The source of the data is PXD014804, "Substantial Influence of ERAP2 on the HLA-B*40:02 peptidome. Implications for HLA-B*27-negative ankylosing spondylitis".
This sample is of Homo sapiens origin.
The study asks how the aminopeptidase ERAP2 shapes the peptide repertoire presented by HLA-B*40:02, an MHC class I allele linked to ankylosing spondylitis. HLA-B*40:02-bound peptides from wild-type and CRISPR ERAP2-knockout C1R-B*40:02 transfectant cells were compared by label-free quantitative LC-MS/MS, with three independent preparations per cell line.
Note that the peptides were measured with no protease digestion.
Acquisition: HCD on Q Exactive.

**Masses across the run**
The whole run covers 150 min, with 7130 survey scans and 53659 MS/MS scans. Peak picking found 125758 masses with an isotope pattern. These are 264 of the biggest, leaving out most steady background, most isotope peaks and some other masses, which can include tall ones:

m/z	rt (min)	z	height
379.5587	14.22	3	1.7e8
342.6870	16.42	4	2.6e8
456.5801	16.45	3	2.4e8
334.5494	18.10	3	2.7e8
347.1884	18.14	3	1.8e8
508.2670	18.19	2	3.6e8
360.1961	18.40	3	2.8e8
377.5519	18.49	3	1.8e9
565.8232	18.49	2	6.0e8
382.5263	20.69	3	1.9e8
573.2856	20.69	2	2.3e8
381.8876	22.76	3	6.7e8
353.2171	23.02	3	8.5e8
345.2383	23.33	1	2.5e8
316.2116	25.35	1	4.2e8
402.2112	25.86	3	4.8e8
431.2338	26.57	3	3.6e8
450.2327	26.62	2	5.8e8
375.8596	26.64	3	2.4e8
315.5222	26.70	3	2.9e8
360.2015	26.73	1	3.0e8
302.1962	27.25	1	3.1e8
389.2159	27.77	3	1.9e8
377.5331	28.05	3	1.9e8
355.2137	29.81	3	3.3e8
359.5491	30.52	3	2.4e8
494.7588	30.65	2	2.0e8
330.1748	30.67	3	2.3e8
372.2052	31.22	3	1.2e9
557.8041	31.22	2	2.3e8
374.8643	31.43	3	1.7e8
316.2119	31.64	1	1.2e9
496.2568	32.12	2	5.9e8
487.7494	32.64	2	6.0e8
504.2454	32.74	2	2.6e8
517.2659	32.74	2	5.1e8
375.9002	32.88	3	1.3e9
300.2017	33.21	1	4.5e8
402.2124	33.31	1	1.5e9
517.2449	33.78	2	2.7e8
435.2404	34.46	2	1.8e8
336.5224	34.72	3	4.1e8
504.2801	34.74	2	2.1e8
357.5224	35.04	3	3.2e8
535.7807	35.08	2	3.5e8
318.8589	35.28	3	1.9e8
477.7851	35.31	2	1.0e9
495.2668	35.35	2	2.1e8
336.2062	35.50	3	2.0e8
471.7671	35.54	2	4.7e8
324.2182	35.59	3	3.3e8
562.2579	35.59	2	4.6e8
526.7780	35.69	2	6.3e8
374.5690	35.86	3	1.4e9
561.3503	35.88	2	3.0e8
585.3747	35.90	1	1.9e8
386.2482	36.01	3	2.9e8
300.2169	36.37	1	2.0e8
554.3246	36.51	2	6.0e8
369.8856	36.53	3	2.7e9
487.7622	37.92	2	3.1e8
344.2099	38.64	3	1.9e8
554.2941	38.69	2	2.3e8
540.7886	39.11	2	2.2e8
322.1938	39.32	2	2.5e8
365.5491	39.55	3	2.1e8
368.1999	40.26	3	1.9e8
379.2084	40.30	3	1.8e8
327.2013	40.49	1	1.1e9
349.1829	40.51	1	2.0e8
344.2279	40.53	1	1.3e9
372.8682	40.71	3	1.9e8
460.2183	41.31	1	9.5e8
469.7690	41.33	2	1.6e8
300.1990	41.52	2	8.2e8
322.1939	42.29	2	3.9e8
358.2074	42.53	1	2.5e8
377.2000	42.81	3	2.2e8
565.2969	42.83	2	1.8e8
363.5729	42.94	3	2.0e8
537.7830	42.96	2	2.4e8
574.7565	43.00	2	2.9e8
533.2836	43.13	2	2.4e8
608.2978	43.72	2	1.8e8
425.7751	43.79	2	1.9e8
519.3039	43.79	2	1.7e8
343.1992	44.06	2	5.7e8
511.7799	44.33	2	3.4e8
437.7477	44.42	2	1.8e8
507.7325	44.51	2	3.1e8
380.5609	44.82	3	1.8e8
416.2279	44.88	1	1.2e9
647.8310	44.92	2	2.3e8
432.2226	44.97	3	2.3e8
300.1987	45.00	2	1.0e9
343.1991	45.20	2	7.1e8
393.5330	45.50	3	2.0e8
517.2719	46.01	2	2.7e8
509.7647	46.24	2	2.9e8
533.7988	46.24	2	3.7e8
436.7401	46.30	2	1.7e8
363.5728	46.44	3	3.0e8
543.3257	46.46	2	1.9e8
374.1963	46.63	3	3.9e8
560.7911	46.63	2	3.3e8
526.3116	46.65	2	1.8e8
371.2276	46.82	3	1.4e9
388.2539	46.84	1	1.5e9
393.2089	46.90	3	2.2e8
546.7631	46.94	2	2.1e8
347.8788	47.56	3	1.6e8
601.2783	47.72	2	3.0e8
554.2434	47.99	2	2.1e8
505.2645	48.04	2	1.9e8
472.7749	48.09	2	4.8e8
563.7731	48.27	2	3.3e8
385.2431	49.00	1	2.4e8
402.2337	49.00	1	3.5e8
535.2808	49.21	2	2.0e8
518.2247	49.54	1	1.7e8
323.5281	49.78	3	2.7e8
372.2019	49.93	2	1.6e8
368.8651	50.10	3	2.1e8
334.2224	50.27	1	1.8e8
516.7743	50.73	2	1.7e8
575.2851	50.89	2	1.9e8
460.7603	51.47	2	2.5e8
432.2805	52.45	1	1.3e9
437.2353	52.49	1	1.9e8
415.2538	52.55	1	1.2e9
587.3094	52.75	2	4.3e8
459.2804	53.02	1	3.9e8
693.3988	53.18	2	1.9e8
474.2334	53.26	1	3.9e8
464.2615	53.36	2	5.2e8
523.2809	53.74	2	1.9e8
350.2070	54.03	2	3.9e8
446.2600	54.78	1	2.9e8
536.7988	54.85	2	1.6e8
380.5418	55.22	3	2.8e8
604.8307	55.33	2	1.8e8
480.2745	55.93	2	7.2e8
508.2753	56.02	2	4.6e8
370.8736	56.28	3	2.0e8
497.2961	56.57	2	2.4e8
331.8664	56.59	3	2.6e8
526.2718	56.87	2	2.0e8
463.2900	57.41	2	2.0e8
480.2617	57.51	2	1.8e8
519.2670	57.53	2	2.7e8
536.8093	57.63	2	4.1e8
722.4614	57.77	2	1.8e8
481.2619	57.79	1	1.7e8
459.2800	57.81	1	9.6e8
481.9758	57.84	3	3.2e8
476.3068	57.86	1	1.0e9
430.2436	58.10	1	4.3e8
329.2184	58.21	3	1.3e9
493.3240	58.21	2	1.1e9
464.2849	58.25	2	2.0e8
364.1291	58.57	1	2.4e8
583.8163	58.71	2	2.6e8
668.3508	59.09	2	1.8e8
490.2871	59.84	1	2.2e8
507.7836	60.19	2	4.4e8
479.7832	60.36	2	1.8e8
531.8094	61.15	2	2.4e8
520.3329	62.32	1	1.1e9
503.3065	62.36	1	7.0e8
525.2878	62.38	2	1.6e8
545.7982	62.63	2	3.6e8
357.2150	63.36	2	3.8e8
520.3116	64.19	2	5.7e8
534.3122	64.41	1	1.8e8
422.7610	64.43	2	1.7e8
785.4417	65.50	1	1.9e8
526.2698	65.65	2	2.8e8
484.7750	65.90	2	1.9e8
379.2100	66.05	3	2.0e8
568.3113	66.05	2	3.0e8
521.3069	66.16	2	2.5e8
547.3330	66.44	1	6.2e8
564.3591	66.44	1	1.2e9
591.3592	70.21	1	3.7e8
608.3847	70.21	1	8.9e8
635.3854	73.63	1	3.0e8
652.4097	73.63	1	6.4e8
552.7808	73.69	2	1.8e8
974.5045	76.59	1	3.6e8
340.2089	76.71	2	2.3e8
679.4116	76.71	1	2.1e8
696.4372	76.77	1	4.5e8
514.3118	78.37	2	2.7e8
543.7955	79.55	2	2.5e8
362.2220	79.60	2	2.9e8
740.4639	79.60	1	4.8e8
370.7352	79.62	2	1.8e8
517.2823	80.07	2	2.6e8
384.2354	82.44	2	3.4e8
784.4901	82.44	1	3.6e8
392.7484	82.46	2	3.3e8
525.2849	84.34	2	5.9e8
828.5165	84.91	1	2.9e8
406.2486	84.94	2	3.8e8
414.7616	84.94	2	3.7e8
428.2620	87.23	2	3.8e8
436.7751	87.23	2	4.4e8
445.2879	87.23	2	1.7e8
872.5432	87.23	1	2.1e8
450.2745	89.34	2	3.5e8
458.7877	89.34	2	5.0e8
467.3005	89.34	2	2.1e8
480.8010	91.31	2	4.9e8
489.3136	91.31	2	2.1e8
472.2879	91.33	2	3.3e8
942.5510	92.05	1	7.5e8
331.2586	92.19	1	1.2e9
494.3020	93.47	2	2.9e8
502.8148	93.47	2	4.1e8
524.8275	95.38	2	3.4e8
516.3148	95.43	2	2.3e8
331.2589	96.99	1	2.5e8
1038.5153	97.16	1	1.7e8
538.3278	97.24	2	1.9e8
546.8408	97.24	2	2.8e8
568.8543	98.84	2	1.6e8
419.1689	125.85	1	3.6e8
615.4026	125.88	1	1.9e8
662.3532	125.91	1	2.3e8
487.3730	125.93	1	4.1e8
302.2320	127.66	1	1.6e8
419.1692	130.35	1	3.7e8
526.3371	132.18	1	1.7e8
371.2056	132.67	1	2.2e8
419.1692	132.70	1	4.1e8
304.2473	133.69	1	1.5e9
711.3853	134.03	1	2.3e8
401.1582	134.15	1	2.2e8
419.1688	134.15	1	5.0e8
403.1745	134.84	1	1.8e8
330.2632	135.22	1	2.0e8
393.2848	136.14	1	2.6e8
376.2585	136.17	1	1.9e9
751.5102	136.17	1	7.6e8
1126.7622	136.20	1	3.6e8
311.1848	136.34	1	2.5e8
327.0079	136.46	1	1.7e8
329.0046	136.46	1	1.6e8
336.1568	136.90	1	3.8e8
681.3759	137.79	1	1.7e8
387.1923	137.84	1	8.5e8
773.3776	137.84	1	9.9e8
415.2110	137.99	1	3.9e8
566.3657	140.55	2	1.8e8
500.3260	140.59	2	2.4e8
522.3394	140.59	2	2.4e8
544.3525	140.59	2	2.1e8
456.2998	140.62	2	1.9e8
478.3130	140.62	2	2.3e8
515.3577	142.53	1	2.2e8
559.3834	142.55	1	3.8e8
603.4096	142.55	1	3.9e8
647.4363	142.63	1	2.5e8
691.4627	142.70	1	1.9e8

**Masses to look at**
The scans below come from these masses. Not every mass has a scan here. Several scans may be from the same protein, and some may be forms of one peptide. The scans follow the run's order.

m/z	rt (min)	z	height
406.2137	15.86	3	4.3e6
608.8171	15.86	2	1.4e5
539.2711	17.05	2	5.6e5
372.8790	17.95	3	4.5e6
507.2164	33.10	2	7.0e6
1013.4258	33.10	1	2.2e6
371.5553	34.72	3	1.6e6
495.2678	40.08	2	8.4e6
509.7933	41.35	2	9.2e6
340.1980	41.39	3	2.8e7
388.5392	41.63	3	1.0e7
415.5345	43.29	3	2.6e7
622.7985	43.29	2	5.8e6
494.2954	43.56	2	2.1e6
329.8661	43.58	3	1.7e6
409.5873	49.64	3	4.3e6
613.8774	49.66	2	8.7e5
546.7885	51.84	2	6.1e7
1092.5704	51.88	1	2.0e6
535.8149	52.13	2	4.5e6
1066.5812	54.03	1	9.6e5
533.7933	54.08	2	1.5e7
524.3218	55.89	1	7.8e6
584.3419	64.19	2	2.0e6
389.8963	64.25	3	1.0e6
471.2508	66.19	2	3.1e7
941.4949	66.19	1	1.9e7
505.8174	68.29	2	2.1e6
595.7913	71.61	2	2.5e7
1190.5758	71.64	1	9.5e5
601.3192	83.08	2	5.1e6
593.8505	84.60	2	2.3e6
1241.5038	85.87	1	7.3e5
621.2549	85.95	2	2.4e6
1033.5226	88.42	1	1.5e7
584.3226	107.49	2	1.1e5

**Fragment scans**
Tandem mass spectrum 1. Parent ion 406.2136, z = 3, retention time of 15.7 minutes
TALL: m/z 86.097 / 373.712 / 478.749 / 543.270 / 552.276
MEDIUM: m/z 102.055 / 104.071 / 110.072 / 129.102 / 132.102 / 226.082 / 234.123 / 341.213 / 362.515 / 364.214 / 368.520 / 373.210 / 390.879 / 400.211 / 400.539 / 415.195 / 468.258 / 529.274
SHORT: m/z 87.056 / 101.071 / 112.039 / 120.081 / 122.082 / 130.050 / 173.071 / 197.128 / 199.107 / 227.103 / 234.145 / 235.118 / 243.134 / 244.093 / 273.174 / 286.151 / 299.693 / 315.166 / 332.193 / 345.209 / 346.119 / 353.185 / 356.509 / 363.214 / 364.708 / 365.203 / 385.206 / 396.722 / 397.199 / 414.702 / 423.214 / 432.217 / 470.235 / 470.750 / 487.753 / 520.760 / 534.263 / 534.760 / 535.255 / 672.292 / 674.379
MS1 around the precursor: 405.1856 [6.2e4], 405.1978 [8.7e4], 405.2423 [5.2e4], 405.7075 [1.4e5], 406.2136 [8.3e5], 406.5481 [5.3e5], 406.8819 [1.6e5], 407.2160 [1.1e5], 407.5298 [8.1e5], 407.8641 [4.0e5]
What each peak is: 86.097 imm. L/I, 101.071 imm. Q, 102.055 imm. E, 132.102 y1, 243.134 y2-H2O, 273.174 y4++, 286.151 b2, 400.211 p-H2O+++, 400.539 p-NH3+++, 414.702 b6++, 415.195 b3, 470.235 b7-NH3++, 478.749 b7++, 534.263 b8-H2O++, 534.760 b8-NH3++, 543.270 b8++, 672.292 b5, 674.379 y5
Best candidate: REEQERKEL
Estimated confidence: secure
From: Transcription initiation factor TFIID subunit 1 (TAF1, P21675)

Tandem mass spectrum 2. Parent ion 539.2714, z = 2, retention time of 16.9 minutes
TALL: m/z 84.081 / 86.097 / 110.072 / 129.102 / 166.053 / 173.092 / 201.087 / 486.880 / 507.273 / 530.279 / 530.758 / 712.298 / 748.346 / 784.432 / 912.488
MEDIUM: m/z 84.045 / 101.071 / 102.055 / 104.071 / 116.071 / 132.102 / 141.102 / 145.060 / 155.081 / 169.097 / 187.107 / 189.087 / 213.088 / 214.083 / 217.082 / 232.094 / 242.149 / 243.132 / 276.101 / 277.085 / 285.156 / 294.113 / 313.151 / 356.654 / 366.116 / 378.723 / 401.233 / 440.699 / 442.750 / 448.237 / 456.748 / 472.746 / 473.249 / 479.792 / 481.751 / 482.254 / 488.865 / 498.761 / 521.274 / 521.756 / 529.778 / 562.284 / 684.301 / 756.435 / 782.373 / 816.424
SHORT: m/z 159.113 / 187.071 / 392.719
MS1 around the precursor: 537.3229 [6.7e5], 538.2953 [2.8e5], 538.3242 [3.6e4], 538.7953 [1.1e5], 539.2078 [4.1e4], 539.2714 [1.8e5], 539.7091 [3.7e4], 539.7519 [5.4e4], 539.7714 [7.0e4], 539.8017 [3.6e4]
What each peak is: 84.045 imm. E-H2O, 84.081 imm. K-NH3, 86.097 imm. L/I, 101.071 imm. Q, 102.055 imm. E, 166.053 y1, 242.149 int(AGL), 276.101 y2-H2O, 277.085 y2-NH3, 294.113 y2, 392.719 b7++, 448.237 b8-NH3++, 456.748 b8++, 507.273 p-CH4SO++, 530.758 p-NH3++, 756.435 a7, 784.432 b7, 912.488 b8
Best candidate: REKEAGLQM[Oxidation]
Estimated confidence: probable
From: Ubiquitin conjugation factor E4 A (UBE4A, Q14139)

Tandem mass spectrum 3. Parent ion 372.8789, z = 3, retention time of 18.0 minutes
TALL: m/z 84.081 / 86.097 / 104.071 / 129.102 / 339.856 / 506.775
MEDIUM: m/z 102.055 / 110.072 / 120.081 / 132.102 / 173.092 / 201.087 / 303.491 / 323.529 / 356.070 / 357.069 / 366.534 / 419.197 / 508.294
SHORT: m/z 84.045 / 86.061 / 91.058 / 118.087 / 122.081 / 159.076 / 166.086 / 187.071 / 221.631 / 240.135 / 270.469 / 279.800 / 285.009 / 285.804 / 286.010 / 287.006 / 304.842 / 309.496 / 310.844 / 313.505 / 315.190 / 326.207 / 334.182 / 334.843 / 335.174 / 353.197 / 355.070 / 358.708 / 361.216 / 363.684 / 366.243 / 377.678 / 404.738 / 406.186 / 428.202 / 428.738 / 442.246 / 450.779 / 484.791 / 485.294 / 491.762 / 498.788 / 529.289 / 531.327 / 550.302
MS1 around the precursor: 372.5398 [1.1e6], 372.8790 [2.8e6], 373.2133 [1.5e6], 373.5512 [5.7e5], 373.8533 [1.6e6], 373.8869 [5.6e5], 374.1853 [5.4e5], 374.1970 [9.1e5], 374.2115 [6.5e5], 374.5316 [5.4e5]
What each peak is: 84.045 imm. E-H2O, 86.097 imm. L/I, 102.055 imm. E, 118.087 y1, 221.631 b3++, 361.216 y3, 491.762 b9-NH3++, 531.327 y5
Best candidate: RERGSGIRSV
Estimated confidence: probable
From: DDB1- and CUL4-associated factor 12 (DCAF12, Q5T6F0)

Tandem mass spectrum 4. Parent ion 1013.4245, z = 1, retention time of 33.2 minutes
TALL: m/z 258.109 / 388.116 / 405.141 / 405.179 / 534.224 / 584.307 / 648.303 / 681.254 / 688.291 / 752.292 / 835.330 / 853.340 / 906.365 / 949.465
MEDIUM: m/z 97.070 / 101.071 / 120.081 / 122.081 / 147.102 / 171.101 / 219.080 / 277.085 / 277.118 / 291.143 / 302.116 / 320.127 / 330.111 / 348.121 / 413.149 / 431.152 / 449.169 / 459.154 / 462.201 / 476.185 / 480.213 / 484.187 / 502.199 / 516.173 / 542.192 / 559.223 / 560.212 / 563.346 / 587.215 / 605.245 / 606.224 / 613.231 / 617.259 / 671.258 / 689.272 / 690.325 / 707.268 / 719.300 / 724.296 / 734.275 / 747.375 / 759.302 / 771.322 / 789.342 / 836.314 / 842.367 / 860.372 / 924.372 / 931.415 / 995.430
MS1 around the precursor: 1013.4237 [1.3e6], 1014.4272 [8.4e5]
What each peak is: 101.071 imm. Q, 120.081 imm. F, 277.118 b2, 302.116 int(M[Oxidation]AT-H2O), 320.127 int(M[Oxidation]AT), 330.111 int(EM[Oxidation]A-H2O), 348.121 int(EM[Oxidation]A), 405.141 int(QEM[Oxidation]), 405.179 b3, 449.169 int(EM[Oxidation]AT), 462.201 y5-H2O, 476.185 int(QEM[Oxidation]A), 480.213 y5, 534.224 b4, 617.259 b5-CH4SO, 681.254 b5, 688.291 b6-CH4SO, 719.300 y7-H2O, 724.296 a6, 734.275 b6-H2O, 752.292 b6, 789.342 b7-CH4SO, 835.330 b7-H2O, 836.314 b7-NH3, 853.340 b7, 906.365 b8-H2O, 924.372 b8
Best candidate: FEQEM[Oxidation]ATAA
Estimated confidence: secure
From: Actin, cytoplasmic 2 (ACTG1, P63261) (or a close relative)

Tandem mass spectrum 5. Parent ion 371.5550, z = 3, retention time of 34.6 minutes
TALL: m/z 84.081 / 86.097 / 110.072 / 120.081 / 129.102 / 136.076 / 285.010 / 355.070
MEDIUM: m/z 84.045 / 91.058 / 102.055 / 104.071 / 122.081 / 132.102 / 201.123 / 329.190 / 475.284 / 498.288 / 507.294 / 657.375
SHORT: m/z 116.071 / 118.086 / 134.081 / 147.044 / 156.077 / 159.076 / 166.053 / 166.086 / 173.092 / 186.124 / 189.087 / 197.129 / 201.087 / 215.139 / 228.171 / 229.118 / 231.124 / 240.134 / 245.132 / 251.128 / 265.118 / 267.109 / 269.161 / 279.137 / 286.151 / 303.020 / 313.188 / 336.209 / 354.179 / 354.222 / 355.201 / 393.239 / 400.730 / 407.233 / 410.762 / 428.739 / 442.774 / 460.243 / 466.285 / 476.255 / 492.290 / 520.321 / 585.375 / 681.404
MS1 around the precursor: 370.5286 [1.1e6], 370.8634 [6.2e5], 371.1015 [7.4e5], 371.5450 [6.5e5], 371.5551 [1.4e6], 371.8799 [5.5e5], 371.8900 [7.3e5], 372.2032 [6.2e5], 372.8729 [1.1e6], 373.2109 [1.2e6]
What each peak is: 84.045 imm. E-H2O, 84.081 imm. K-NH3, 86.097 imm. L/I, 102.055 imm. E, 110.072 imm. H, 166.053 y1, 201.123 a2, 215.139 y2-CH4SO, 229.118 b2, 279.137 y2, 329.190 y5++, 393.239 y6++, 407.233 y3, 442.774 y7++, 498.288 y8-H2O++, 507.294 y8++, 520.321 y4, 657.375 y5
Best candidate: VEVKHIKIM[Oxidation]
Estimated confidence: secure
From: Proto-oncogene vav (VAV1, P15498)

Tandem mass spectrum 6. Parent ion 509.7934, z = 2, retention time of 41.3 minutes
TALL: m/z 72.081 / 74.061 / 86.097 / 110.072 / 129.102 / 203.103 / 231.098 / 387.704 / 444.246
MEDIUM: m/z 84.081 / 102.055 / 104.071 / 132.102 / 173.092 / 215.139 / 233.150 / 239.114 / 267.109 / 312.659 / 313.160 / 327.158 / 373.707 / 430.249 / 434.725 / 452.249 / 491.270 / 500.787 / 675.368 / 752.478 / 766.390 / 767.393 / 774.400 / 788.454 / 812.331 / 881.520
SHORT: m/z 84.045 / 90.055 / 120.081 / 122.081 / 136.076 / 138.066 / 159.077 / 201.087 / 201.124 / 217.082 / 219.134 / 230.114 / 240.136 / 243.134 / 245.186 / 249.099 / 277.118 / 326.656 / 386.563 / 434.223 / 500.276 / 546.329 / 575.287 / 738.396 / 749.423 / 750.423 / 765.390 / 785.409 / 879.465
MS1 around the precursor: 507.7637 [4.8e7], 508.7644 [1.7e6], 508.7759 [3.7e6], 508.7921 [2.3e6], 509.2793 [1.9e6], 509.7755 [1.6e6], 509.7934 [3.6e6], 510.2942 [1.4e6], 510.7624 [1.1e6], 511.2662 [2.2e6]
What each peak is: 74.061 imm. T, 84.045 imm. E-H2O, 86.097 imm. L/I, 102.055 imm. E, 110.072 imm. H, 132.102 y1, 239.114 a2, 245.186 y2, 249.099 b2-H2O, 267.109 b2, 387.704 b6++, 444.246 b7++, 500.787 p-H2O++, 752.478 y6, 774.400 b6, 881.520 y7
Best candidate: HETRIHIL
Estimated confidence: probable
From: Nuclear pore complex protein Nup205 (NUP205, Q92621)

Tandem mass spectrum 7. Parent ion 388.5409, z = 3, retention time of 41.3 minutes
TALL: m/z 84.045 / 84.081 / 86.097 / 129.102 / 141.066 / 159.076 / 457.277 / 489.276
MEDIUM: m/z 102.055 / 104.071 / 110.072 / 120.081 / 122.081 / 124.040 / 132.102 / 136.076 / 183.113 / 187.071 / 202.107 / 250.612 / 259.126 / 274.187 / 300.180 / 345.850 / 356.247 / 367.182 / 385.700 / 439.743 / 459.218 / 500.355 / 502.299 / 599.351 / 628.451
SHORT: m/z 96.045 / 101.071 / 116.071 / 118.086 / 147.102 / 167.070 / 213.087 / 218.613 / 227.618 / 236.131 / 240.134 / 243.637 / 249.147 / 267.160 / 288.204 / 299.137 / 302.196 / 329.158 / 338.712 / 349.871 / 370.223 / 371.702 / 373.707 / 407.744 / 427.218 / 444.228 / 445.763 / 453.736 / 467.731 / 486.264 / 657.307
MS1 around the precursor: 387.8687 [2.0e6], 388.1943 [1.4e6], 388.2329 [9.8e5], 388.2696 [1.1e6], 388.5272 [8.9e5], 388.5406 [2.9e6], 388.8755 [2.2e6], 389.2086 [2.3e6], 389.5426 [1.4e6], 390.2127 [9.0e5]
What each peak is: 84.045 imm. E-H2O, 84.081 imm. K-NH3, 86.097 imm. L/I, 102.055 imm. E, 118.086 y1, 159.076 a2, 187.071 b2, 274.187 y2, 445.763 y7++, 457.277 y8-CH4SO++, 489.276 y8++, 500.355 y4, 628.451 y5
Best candidate: GESDM[Oxidation]KIIRV
Estimated confidence: secure
From: Very long chain fatty acid elongase 5 (ELOVL5, Q9NYP7)

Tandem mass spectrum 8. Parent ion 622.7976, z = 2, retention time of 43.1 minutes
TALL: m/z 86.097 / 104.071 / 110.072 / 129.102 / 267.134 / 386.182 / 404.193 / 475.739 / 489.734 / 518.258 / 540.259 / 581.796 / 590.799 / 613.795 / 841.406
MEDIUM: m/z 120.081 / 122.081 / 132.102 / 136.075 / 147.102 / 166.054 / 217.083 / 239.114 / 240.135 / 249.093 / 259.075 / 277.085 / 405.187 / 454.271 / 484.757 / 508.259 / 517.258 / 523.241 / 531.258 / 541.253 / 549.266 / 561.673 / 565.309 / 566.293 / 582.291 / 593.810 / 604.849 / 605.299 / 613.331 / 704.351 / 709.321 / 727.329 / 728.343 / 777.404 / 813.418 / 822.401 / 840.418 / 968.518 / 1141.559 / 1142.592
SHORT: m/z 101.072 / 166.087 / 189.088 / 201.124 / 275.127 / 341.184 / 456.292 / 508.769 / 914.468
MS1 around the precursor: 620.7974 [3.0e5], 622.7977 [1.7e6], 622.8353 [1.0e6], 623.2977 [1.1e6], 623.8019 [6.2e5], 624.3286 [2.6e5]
What each peak is: 86.097 imm. L/I, 110.072 imm. H, 120.081 imm. F, 166.087 y1, 239.114 int(HT), 249.093 a2, 259.075 b2-H2O, 267.134 y2, 275.127 int(HH), 277.085 b2, 341.184 b3-CH4SO, 386.182 y3-H2O, 404.193 y3, 405.187 b3, 484.757 y7++, 489.734 b7++, 518.258 b4, 523.241 y4-H2O, 531.258 b8-H2O++, 540.259 b8++, 541.253 y4, 590.799 p-CH4SO++, 613.795 p-H2O++, 704.351 b5, 709.321 y5-H2O, 727.329 y5, 777.404 b6-CH4SO, 822.401 y6-H2O, 840.418 y6, 841.406 b6, 914.468 b7-CH4SO, 968.518 y7
Best candidate: M[Oxidation]EKIWHHTF
Estimated confidence: secure
From: Actin, cytoplasmic 2 (ACTG1, P63261) (or a close relative)

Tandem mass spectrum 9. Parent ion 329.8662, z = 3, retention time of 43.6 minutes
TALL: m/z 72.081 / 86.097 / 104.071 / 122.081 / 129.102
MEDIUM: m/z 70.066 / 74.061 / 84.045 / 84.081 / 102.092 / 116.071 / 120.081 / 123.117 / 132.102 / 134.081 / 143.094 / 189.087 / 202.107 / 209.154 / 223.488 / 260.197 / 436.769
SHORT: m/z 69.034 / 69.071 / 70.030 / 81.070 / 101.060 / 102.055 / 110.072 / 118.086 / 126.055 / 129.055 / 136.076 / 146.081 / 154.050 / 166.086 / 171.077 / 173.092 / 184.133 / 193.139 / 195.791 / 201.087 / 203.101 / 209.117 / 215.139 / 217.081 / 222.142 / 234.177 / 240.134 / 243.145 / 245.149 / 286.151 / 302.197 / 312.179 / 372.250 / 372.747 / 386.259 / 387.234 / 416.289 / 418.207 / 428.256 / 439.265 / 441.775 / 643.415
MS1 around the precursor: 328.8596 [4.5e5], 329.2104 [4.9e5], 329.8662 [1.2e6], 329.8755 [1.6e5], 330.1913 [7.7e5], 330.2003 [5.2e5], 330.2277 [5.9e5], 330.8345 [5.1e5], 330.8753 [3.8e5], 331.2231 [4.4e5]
What each peak is: 72.081 imm. V, 84.045 imm. E-H2O, 84.081 imm. K-NH3, 86.097 imm. L/I, 102.055 imm. E, 132.102 y1, 173.092 b3++, 189.087 a2, 217.081 b2, 260.197 y2, 386.259 y7++, 416.289 y4, 441.775 y8-H2O++, 643.415 y6
Best candidate: SEKLNGVKL
Estimated confidence: secure
From: Intraflagellar transport protein 52 homolog (IFT52, Q9Y366)

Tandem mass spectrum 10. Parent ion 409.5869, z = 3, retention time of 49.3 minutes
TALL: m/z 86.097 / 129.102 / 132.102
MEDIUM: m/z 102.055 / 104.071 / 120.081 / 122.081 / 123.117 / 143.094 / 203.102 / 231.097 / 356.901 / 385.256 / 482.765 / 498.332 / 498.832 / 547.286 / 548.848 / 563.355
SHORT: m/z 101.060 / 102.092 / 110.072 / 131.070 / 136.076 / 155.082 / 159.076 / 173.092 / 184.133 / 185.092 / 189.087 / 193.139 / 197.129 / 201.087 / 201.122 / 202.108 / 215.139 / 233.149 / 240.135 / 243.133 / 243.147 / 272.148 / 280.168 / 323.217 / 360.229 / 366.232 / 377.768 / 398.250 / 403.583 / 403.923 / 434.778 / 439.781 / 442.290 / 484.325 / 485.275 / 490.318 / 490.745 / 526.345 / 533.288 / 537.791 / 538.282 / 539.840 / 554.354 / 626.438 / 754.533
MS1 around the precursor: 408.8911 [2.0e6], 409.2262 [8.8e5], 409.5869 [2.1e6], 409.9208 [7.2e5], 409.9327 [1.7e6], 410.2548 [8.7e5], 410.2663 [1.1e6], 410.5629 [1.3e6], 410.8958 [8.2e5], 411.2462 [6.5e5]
What each peak is: 86.097 imm. L/I, 102.055 imm. E, 132.102 y1, 203.102 a2, 215.139 int(EI-CO), 231.097 b2, 243.133 int(EI), 377.768 y6++, 385.256 y3, 403.583 p-H2O+++, 442.290 y7++, 490.318 y8-NH3++, 498.832 y8++, 554.354 y9-H2O++, 563.355 y9++, 626.438 y5, 754.533 y6
Best candidate: TEIEKKLPRL
Estimated confidence: secure
From: Telomere-associated protein RIF1 (RIF1, Q5UIP0)

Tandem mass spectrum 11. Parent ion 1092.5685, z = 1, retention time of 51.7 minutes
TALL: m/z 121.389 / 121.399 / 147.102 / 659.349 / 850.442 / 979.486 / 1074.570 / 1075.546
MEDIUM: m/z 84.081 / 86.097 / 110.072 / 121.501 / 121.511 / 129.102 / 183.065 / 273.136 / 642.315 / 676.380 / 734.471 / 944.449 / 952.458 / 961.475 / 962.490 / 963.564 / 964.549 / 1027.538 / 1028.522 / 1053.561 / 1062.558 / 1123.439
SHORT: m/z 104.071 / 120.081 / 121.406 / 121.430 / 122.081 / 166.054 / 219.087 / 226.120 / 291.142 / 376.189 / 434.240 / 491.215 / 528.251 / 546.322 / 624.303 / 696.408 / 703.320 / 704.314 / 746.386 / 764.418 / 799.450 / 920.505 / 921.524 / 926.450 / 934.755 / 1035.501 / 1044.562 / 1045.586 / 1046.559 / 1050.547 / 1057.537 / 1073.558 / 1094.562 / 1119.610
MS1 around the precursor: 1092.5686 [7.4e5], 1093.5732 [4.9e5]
What each peak is: 86.097 imm. L/I, 624.303 b6-H2O, 642.315 b6, 659.349 y5-NH3, 676.380 y5, 746.386 y6-NH3, 850.442 y7, 944.449 b8-NH3, 961.475 b8, 979.486 y8, 1075.546 p-NH3
Best candidate: IESSPQYRL
Estimated confidence: secure
From: Ataxin-2-like protein (ATXN2L, Q8WWM7)

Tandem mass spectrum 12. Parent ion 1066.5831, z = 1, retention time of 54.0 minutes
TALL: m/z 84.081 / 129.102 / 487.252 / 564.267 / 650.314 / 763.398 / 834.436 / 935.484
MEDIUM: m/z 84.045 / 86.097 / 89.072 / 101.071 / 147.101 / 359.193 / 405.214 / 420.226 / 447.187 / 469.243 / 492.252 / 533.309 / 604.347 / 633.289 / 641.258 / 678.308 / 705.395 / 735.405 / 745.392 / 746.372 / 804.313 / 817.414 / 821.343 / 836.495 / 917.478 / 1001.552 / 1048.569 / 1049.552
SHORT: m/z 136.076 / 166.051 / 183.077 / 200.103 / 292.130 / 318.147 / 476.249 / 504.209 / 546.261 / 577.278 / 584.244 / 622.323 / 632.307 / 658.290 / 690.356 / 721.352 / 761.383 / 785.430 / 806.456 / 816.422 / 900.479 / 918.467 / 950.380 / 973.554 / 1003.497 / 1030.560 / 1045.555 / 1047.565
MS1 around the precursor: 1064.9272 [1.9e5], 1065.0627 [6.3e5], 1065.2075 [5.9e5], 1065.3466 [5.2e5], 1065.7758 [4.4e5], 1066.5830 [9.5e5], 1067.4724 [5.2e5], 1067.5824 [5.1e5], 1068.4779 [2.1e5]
What each peak is: 84.045 imm. E-H2O, 84.081 imm. K-NH3, 86.097 imm. L/I, 101.071 imm. Q, 136.076 imm. Y, 292.130 int(QY), 359.193 b3, 405.214 int(QYI), 420.226 int(KQY), 469.243 b4-H2O, 476.249 int(QYIA), 487.252 b4, 533.309 int(KQYI), 622.323 a5, 632.307 b5-H2O, 633.289 b5-NH3, 650.314 b5, 735.405 a6, 745.392 b6-H2O, 746.372 b6-NH3, 763.398 b6, 816.422 b7-H2O, 817.414 b7-NH3, 834.436 b7, 836.495 y7, 917.478 b8-H2O, 935.484 b8, 1048.569 p-H2O, 1049.552 p-NH3
Best candidate: TEKQYIATI
Estimated confidence: secure
From: Nuclear pore complex protein Nup205 (NUP205, Q92621)
Probable second peptide in the scan: LEM[Oxidation]NPGYEV (1+), giving 504.209 b4, 564.267 y5, 658.290 b6, 678.308 y6

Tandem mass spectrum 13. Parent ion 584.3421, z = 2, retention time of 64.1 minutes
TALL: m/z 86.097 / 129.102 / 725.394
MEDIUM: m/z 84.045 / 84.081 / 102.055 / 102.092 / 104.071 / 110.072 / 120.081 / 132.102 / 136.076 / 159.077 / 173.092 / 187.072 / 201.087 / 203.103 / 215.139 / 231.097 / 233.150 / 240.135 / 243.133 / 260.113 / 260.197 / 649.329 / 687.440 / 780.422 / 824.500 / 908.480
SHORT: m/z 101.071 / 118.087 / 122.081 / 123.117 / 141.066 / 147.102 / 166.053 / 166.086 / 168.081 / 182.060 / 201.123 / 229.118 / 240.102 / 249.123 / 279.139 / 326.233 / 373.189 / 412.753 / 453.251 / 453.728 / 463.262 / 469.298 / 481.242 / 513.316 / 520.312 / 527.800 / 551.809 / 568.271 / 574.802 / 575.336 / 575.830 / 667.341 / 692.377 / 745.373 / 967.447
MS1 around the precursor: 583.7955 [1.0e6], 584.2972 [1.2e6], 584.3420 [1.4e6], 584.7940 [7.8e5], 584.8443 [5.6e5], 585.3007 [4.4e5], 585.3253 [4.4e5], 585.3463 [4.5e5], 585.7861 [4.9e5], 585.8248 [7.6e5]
What each peak is: 84.045 imm. E-H2O, 84.081 imm. K-NH3, 86.097 imm. L/I, 101.071 imm. Q, 102.055 imm. E, 110.072 imm. H, 132.102 y1, 203.103 a2, 231.097 b2, 260.197 y2, 412.753 y7++, 469.298 y8++, 481.242 b4, 568.271 b5, 575.336 p-H2O++, 575.830 p-NH3++, 649.329 b6-H2O, 667.341 b6, 687.440 y6, 780.422 b7, 824.500 y7, 908.480 b8
Best candidate: TEIHSVLQKL
Estimated confidence: secure
From: Endoribonuclease ZC3H12A (ZC3H12A, Q5D1E8)

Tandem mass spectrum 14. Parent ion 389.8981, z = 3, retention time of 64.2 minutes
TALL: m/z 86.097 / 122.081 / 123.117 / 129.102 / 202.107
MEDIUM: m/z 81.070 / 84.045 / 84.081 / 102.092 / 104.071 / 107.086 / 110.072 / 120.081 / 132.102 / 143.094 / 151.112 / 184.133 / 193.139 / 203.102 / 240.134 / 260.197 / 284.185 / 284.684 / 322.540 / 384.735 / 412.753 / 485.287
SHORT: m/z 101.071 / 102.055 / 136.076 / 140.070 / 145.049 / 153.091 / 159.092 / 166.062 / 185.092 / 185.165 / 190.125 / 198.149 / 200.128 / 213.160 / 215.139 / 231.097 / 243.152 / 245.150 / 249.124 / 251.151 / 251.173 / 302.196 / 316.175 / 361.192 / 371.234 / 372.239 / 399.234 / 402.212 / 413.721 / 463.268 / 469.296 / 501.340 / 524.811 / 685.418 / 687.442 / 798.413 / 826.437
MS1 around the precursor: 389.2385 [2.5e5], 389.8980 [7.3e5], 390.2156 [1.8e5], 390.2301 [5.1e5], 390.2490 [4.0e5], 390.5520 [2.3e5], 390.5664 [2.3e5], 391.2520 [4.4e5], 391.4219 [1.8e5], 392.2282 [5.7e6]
The same neutral mass as scan 13, in a different charge state and at about the same time. The peaks in common include scan 13's b2, y1, y2, y6, y7++ and y8++.
What each peak is: 84.045 imm. E-H2O, 84.081 imm. K-NH3, 86.097 imm. L/I, 101.071 imm. Q, 102.055 imm. E, 110.072 imm. H, 132.102 y1, 203.102 a2, 231.097 b2, 251.173 y4++, 260.197 y2, 412.753 y7++, 469.296 y8++, 501.340 y4, 524.811 y9-H2O++, 687.442 y6
Best candidate: TEIHSVLQKL
Estimated confidence: secure
From: Endoribonuclease ZC3H12A (ZC3H12A, Q5D1E8)

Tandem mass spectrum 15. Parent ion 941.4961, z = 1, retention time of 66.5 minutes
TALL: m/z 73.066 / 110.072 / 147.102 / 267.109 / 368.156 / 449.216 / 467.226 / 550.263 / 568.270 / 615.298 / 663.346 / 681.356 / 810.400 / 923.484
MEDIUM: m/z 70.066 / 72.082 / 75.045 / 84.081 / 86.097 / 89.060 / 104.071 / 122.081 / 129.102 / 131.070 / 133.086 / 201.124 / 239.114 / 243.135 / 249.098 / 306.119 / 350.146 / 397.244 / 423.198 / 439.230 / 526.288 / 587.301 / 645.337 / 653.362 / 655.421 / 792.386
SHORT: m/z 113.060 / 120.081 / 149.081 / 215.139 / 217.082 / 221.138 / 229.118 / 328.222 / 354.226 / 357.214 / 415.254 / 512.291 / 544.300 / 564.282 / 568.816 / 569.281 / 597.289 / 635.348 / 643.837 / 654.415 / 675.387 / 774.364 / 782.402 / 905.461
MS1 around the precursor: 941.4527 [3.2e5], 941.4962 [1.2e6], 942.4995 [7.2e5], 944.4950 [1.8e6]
What each peak is: 72.082 imm. V, 86.097 imm. L/I, 110.072 imm. H, 201.124 int(TV), 215.139 int(TI), 239.114 a2, 243.135 y2-H2O, 267.109 b2, 368.156 b3, 415.254 int(TVTI), 439.230 a4, 449.216 b4-H2O, 467.226 b4, 550.263 b5-H2O, 568.270 b5, 653.362 a6, 663.346 b6-H2O, 675.387 y6, 681.356 b6, 782.402 a7, 792.386 b7-H2O, 810.400 b7, 923.484 p-H2O
Best candidate: HETVTIEL
Estimated confidence: secure
From: Small nuclear ribonucleoprotein Sm D1 (SNRPD1, P62314)

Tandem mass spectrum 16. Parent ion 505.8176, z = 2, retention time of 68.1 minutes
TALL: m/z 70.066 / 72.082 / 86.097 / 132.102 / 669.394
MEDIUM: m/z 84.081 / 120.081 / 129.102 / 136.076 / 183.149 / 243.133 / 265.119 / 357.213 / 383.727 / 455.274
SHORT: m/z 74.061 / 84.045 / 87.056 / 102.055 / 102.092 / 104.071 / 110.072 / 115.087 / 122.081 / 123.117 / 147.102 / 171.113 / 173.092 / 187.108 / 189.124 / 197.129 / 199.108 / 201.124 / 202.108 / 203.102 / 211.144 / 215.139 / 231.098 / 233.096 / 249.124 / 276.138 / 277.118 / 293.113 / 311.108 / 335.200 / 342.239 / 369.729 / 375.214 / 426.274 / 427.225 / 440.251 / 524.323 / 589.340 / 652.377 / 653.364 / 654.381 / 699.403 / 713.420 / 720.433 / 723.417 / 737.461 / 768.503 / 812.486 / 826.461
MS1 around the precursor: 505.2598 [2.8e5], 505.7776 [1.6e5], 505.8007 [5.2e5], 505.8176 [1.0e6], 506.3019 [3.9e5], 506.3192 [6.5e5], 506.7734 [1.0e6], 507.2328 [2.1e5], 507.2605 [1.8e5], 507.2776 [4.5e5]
What each peak is: 70.066 imm. P, 84.045 imm. E-H2O, 84.081 imm. K-NH3, 86.097 imm. L/I, 87.056 imm. N, 102.055 imm. E, 132.102 y1, 183.149 int(PL-CO), 211.144 int(PL), 215.139 a2, 243.133 b2, 335.200 b6++, 342.239 y3, 375.214 b7-NH3++, 383.727 b7++, 669.394 b6, 768.503 y7
Best candidate: LEKAINPLL
Estimated confidence: probable
From: Transcription initiation factor TFIID subunit 1 (TAF1, P21675) (or a close relative)

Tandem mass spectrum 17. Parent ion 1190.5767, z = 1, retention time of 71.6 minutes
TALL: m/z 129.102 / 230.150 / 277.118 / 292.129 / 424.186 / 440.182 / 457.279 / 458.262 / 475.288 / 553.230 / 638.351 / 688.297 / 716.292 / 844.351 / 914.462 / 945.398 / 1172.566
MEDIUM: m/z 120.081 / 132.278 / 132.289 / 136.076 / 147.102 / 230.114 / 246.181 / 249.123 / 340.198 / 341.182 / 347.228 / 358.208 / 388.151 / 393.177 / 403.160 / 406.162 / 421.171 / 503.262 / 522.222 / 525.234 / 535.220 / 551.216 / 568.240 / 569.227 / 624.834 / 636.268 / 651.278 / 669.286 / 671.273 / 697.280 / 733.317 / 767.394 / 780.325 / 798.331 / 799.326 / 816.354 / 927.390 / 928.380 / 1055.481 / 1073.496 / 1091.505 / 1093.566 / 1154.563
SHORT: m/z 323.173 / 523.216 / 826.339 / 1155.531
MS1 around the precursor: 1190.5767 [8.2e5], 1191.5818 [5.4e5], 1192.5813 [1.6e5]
What each peak is: 120.081 imm. F, 136.076 imm. Y, 230.114 int(QT), 230.150 int(TK), 246.181 y2, 249.123 a2, 277.118 b2, 292.129 int(YQ), 340.198 int(QTK-H2O), 347.228 y3, 358.208 int(QTK), 388.151 int(EFE-H2O), 393.177 int(YQT), 403.160 int(EYQ-H2O), 406.162 int(EFE), 421.171 int(EYQ), 424.186 b3, 440.182 int(FEY), 457.279 y4-H2O, 458.262 y4-NH3, 475.288 y4, 522.222 int(EYQT), 525.234 a4, 535.220 b4-H2O, 553.230 b4, 568.240 int(FEYQ), 569.227 int(EFEY), 638.351 y5, 688.297 a5, 716.292 b5, 767.394 y6, 816.354 a6, 826.339 b6-H2O, 844.351 b6, 914.462 y7, 927.390 b7-H2O, 928.380 b7-NH3, 945.398 b7, 1055.481 b8-H2O, 1073.496 b8, 1172.566 p-H2O
Best candidate: FEFEYQTKV
Estimated confidence: secure
From: Asparagine synthetase [glutamine-hydrolyzing] (ASNS, P08243)

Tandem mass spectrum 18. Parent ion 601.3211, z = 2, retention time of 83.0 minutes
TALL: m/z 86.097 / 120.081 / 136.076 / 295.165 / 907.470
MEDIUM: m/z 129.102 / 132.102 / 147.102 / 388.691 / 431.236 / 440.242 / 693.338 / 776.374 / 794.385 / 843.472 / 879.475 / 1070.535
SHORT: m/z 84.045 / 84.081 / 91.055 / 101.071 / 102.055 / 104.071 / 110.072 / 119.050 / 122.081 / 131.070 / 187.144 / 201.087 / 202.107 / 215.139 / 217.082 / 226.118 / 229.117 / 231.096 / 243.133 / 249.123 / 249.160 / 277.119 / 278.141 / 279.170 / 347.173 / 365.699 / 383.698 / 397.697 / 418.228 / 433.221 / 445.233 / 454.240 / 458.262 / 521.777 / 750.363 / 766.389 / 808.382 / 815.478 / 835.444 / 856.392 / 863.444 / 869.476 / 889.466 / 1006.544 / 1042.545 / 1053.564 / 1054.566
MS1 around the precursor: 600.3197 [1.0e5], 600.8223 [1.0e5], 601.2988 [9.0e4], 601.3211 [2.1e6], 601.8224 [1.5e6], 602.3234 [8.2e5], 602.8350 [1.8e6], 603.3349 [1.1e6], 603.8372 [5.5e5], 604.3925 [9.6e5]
What each peak is: 84.045 imm. E-H2O, 86.097 imm. L/I, 102.055 imm. E, 120.081 imm. F, 132.102 y1, 136.076 imm. Y, 187.144 int(TI-CO), 215.139 int(TI), 249.123 a2, 277.119 b2, 295.165 y2, 347.173 b5++, 388.691 b6-H2O++, 397.697 b6++, 433.221 b3, 445.233 b7-H2O++, 454.240 b7++, 693.338 b5, 766.389 a6, 776.374 b6-H2O, 794.385 b6, 843.472 b7-CH4SO, 879.475 a7, 889.466 b7-H2O, 907.470 b7, 1042.545 a8, 1054.566 y8, 1070.535 b8
Best candidate: FERLM[Oxidation]TIYL
Estimated confidence: secure
From: Ubiquitin conjugation factor E4 A (UBE4A, Q14139)

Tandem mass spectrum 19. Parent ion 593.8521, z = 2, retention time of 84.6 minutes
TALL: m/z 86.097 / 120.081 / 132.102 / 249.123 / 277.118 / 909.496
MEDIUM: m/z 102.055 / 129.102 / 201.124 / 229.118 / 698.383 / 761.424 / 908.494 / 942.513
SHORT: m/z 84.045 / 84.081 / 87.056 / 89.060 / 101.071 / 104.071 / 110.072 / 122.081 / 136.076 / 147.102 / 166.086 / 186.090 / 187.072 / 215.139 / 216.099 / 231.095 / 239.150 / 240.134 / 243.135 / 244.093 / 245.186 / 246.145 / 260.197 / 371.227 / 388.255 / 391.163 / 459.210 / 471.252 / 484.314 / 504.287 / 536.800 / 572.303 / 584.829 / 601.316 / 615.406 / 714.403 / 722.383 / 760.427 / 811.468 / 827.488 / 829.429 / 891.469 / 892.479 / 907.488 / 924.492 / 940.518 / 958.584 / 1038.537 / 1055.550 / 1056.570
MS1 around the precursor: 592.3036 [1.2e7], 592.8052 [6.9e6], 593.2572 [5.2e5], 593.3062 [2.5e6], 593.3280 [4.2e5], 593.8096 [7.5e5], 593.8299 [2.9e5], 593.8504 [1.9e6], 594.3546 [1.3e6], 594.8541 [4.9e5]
What each peak is: 84.045 imm. E-H2O, 84.081 imm. K-NH3, 86.097 imm. L/I, 102.055 imm. E, 132.102 y1, 201.124 a2, 229.118 b2, 245.186 y2, 371.227 int(EIK), 459.210 b4, 484.314 int(IKEL), 615.406 y5, 829.429 b7, 942.513 b8, 958.584 y8
Best candidate: VETEIKELIL
Estimated confidence: probable
From: Rab3 GTPase-activating protein non-catalytic subunit (RAB3GAP2, Q9H2M9)

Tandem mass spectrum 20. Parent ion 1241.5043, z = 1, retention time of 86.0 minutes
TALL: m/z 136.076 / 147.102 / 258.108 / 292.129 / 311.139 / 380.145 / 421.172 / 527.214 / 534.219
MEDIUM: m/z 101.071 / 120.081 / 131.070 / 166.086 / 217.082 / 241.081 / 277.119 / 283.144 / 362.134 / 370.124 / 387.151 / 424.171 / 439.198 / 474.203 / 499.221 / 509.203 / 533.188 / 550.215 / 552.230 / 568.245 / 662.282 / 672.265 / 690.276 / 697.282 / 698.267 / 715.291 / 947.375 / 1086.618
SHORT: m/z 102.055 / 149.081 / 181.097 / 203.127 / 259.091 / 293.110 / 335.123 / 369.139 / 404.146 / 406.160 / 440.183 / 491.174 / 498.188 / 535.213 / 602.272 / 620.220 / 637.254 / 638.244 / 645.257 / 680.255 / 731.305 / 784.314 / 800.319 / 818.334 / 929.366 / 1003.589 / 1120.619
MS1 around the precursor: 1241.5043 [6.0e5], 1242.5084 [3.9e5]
What each peak is: 101.071 imm. Q, 102.055 imm. E, 120.081 imm. F, 136.076 imm. Y, 166.086 y1, 217.082 b2, 241.081 int(EE-H2O), 258.108 int(QE), 259.091 int(EE), 277.119 y2-H2O, 283.144 int(YF-CO), 292.129 int(YQ), 293.110 int(EY), 311.139 int(YF), 369.139 int(QEE-H2O), 380.145 b3, 387.151 int(QEE), 406.160 y3-H2O, 421.172 int(YQE), 424.171 y3, 439.198 int(FYQ), 440.183 int(EYF), 474.203 int(YFY), 499.221 a4, 509.203 b4-H2O, 527.214 b4, 534.219 y4-H2O, 550.215 int(YQEE), 552.230 y4, 662.282 a5, 672.265 b5-H2O, 690.276 b5, 697.282 y5-H2O, 698.267 y5-NH3, 715.291 y5, 800.319 b6-H2O, 818.334 b6, 929.366 b7-H2O, 947.375 b7
Best candidate: SEYFYQEEF
Estimated confidence: secure
From: Nuclear pore complex protein Nup205 (NUP205, Q92621)

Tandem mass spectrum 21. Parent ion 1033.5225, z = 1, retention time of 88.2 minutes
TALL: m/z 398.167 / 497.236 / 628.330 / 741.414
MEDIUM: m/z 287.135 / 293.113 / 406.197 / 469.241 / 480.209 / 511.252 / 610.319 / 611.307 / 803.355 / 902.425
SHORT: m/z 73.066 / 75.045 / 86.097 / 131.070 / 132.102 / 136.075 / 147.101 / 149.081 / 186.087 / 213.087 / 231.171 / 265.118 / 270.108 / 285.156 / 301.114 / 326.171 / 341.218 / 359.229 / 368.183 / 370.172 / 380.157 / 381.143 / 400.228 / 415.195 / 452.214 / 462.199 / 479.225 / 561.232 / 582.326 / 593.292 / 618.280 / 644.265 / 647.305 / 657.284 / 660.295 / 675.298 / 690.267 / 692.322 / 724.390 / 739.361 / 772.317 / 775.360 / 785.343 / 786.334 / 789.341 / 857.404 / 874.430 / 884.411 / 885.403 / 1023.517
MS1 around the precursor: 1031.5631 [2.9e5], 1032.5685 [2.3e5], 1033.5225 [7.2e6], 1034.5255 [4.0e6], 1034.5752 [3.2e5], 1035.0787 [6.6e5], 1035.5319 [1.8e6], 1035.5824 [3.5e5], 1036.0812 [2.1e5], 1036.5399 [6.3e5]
What each peak is: 86.097 imm. L/I, 132.102 y1, 136.075 imm. Y, 186.087 int(GQ), 213.087 int(PD), 231.171 y2, 265.118 a2, 270.108 int(PDG), 285.156 int(GQV), 293.113 b2, 301.114 int(DGQ), 326.171 int(LPD), 341.218 y3-H2O, 359.229 y3, 398.167 int(PDGQ), 406.197 b3, 497.236 int(PDGQV), 610.319 y6-H2O, 611.307 y6-NH3, 618.280 b5, 628.330 y6, 647.305 a6, 657.284 b6-H2O, 675.298 b6, 724.390 y7-NH3, 741.414 y7, 775.360 a7, 785.343 b7-H2O, 786.334 b7-NH3, 803.355 b7, 874.430 a8, 884.411 b8-H2O, 885.403 b8-NH3, 902.425 b8
Best candidate: YELPDGQVI
Estimated confidence: secure
From: Actin, cytoplasmic 2 (ACTG1, P63261) (or a close relative)

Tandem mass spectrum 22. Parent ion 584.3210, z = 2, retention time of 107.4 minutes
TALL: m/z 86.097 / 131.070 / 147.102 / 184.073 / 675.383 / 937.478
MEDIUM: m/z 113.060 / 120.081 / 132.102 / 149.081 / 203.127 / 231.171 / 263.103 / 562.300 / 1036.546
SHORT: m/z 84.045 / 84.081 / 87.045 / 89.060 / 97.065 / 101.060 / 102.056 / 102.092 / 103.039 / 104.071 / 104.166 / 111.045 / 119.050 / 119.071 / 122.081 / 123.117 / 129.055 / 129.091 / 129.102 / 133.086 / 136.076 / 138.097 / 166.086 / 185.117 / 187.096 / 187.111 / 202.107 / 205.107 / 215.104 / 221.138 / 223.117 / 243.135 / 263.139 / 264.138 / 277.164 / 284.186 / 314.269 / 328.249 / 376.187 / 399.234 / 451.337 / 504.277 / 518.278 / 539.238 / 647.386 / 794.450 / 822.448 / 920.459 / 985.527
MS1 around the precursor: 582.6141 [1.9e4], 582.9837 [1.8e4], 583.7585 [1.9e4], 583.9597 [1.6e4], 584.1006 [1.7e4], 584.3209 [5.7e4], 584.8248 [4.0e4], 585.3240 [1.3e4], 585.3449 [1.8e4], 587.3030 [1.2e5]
What each peak is: 84.045 imm. E-H2O, 86.097 imm. L/I, 102.056 imm. E, 120.081 imm. F, 132.102 y1, 136.076 imm. Y, 215.104 int(DV), 231.171 y2, 243.135 int(EL), 263.103 int(FD), 376.187 int(LFD), 399.234 b3, 562.300 b4, 647.386 a5, 675.383 b5, 822.448 b6, 920.459 b7-NH3, 937.478 b7, 1036.546 b8
Best candidate: RELYLFDVL
Estimated confidence: probable
From: Asparagine synthetase [glutamine-hydrolyzing] (ASNS, P08243)

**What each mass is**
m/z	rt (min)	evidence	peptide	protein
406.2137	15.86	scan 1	REEQERKEL	TAF1
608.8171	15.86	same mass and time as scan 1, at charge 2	REEQERKEL	TAF1
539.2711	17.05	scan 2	REKEAGLQM[Oxidation]	UBE4A
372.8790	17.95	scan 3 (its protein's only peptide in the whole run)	RERGSGIRSV	DCAF12 (rests on one peptide)
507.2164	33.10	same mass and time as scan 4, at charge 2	FEQEM[Oxidation]ATAA	ACTG1 (or a close relative)
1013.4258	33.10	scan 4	FEQEM[Oxidation]ATAA	ACTG1 (or a close relative)
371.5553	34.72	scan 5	VEVKHIKIM[Oxidation]	VAV1
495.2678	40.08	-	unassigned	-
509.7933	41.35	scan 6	HETRIHIL	NUP205
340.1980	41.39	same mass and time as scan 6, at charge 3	HETRIHIL	NUP205
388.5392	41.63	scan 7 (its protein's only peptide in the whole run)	GESDM[Oxidation]KIIRV	ELOVL5 (rests on one peptide)
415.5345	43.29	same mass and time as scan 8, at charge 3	M[Oxidation]EKIWHHTF	ACTG1 (or a close relative)
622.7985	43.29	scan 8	M[Oxidation]EKIWHHTF	ACTG1 (or a close relative)
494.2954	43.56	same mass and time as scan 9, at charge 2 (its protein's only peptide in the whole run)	SEKLNGVKL	IFT52 (rests on one peptide)
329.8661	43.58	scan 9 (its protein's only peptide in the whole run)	SEKLNGVKL	IFT52 (rests on one peptide)
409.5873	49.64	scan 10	TEIEKKLPRL	RIF1
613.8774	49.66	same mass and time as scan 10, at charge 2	TEIEKKLPRL	RIF1
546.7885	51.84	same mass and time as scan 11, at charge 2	IESSPQYRL	ATXN2L
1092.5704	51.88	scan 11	IESSPQYRL	ATXN2L
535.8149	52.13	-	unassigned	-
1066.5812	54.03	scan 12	TEKQYIATI	NUP205
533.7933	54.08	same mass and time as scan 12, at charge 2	TEKQYIATI	NUP205
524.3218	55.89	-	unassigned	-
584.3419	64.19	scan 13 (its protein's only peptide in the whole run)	TEIHSVLQKL	ZC3H12A (rests on one peptide)
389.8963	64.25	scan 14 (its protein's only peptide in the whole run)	TEIHSVLQKL	ZC3H12A (rests on one peptide)
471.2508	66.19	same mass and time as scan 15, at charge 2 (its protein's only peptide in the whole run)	HETVTIEL	SNRPD1 (rests on one peptide)
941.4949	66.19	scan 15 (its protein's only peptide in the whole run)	HETVTIEL	SNRPD1 (rests on one peptide)
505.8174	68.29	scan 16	LEKAINPLL	TAF1 (or a close relative)
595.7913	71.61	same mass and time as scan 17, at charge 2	FEFEYQTKV	ASNS
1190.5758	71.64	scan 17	FEFEYQTKV	ASNS
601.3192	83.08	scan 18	FERLM[Oxidation]TIYL	UBE4A
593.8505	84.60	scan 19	VETEIKELIL	RAB3GAP2
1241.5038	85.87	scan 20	SEYFYQEEF	NUP205
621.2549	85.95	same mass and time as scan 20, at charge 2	SEYFYQEEF	NUP205
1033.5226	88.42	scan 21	YELPDGQVI	ACTG1 (or a close relative)
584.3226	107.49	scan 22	RELYLFDVL	ASNS

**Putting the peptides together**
- Scans 1 and 16: 2 peptides of Transcription initiation factor TFIID subunit 1 (TAF1, P21675). These scans cover residues 1142-1150 and 1512-1520 of its 1893 residues. 1 of the peptides could also come from a close relative.
- Scans 2 and 18: 2 peptides of Ubiquitin conjugation factor E4 A (UBE4A, Q14139). These scans cover residues 561-569 and 830-838 of its 1066 residues.
- Scans 4, 8 and 21: 3 peptides of Actin, cytoplasmic 2 (ACTG1, P63261). These scans cover residues 82-90, 223-231 and 240-248 of its 375 residues. Each could also come from a close relative.
- Scans 6, 12 and 20: 3 peptides of Nuclear pore complex protein Nup205 (NUP205, Q92621). These scans cover residues 302-310, 379-387 and 981-988 of its 2012 residues.
- Scans 17 and 22: 2 peptides of Asparagine synthetase [glutamine-hydrolyzing] (ASNS, P08243). These scans cover residues 88-96 and 395-403 of its 561 residues.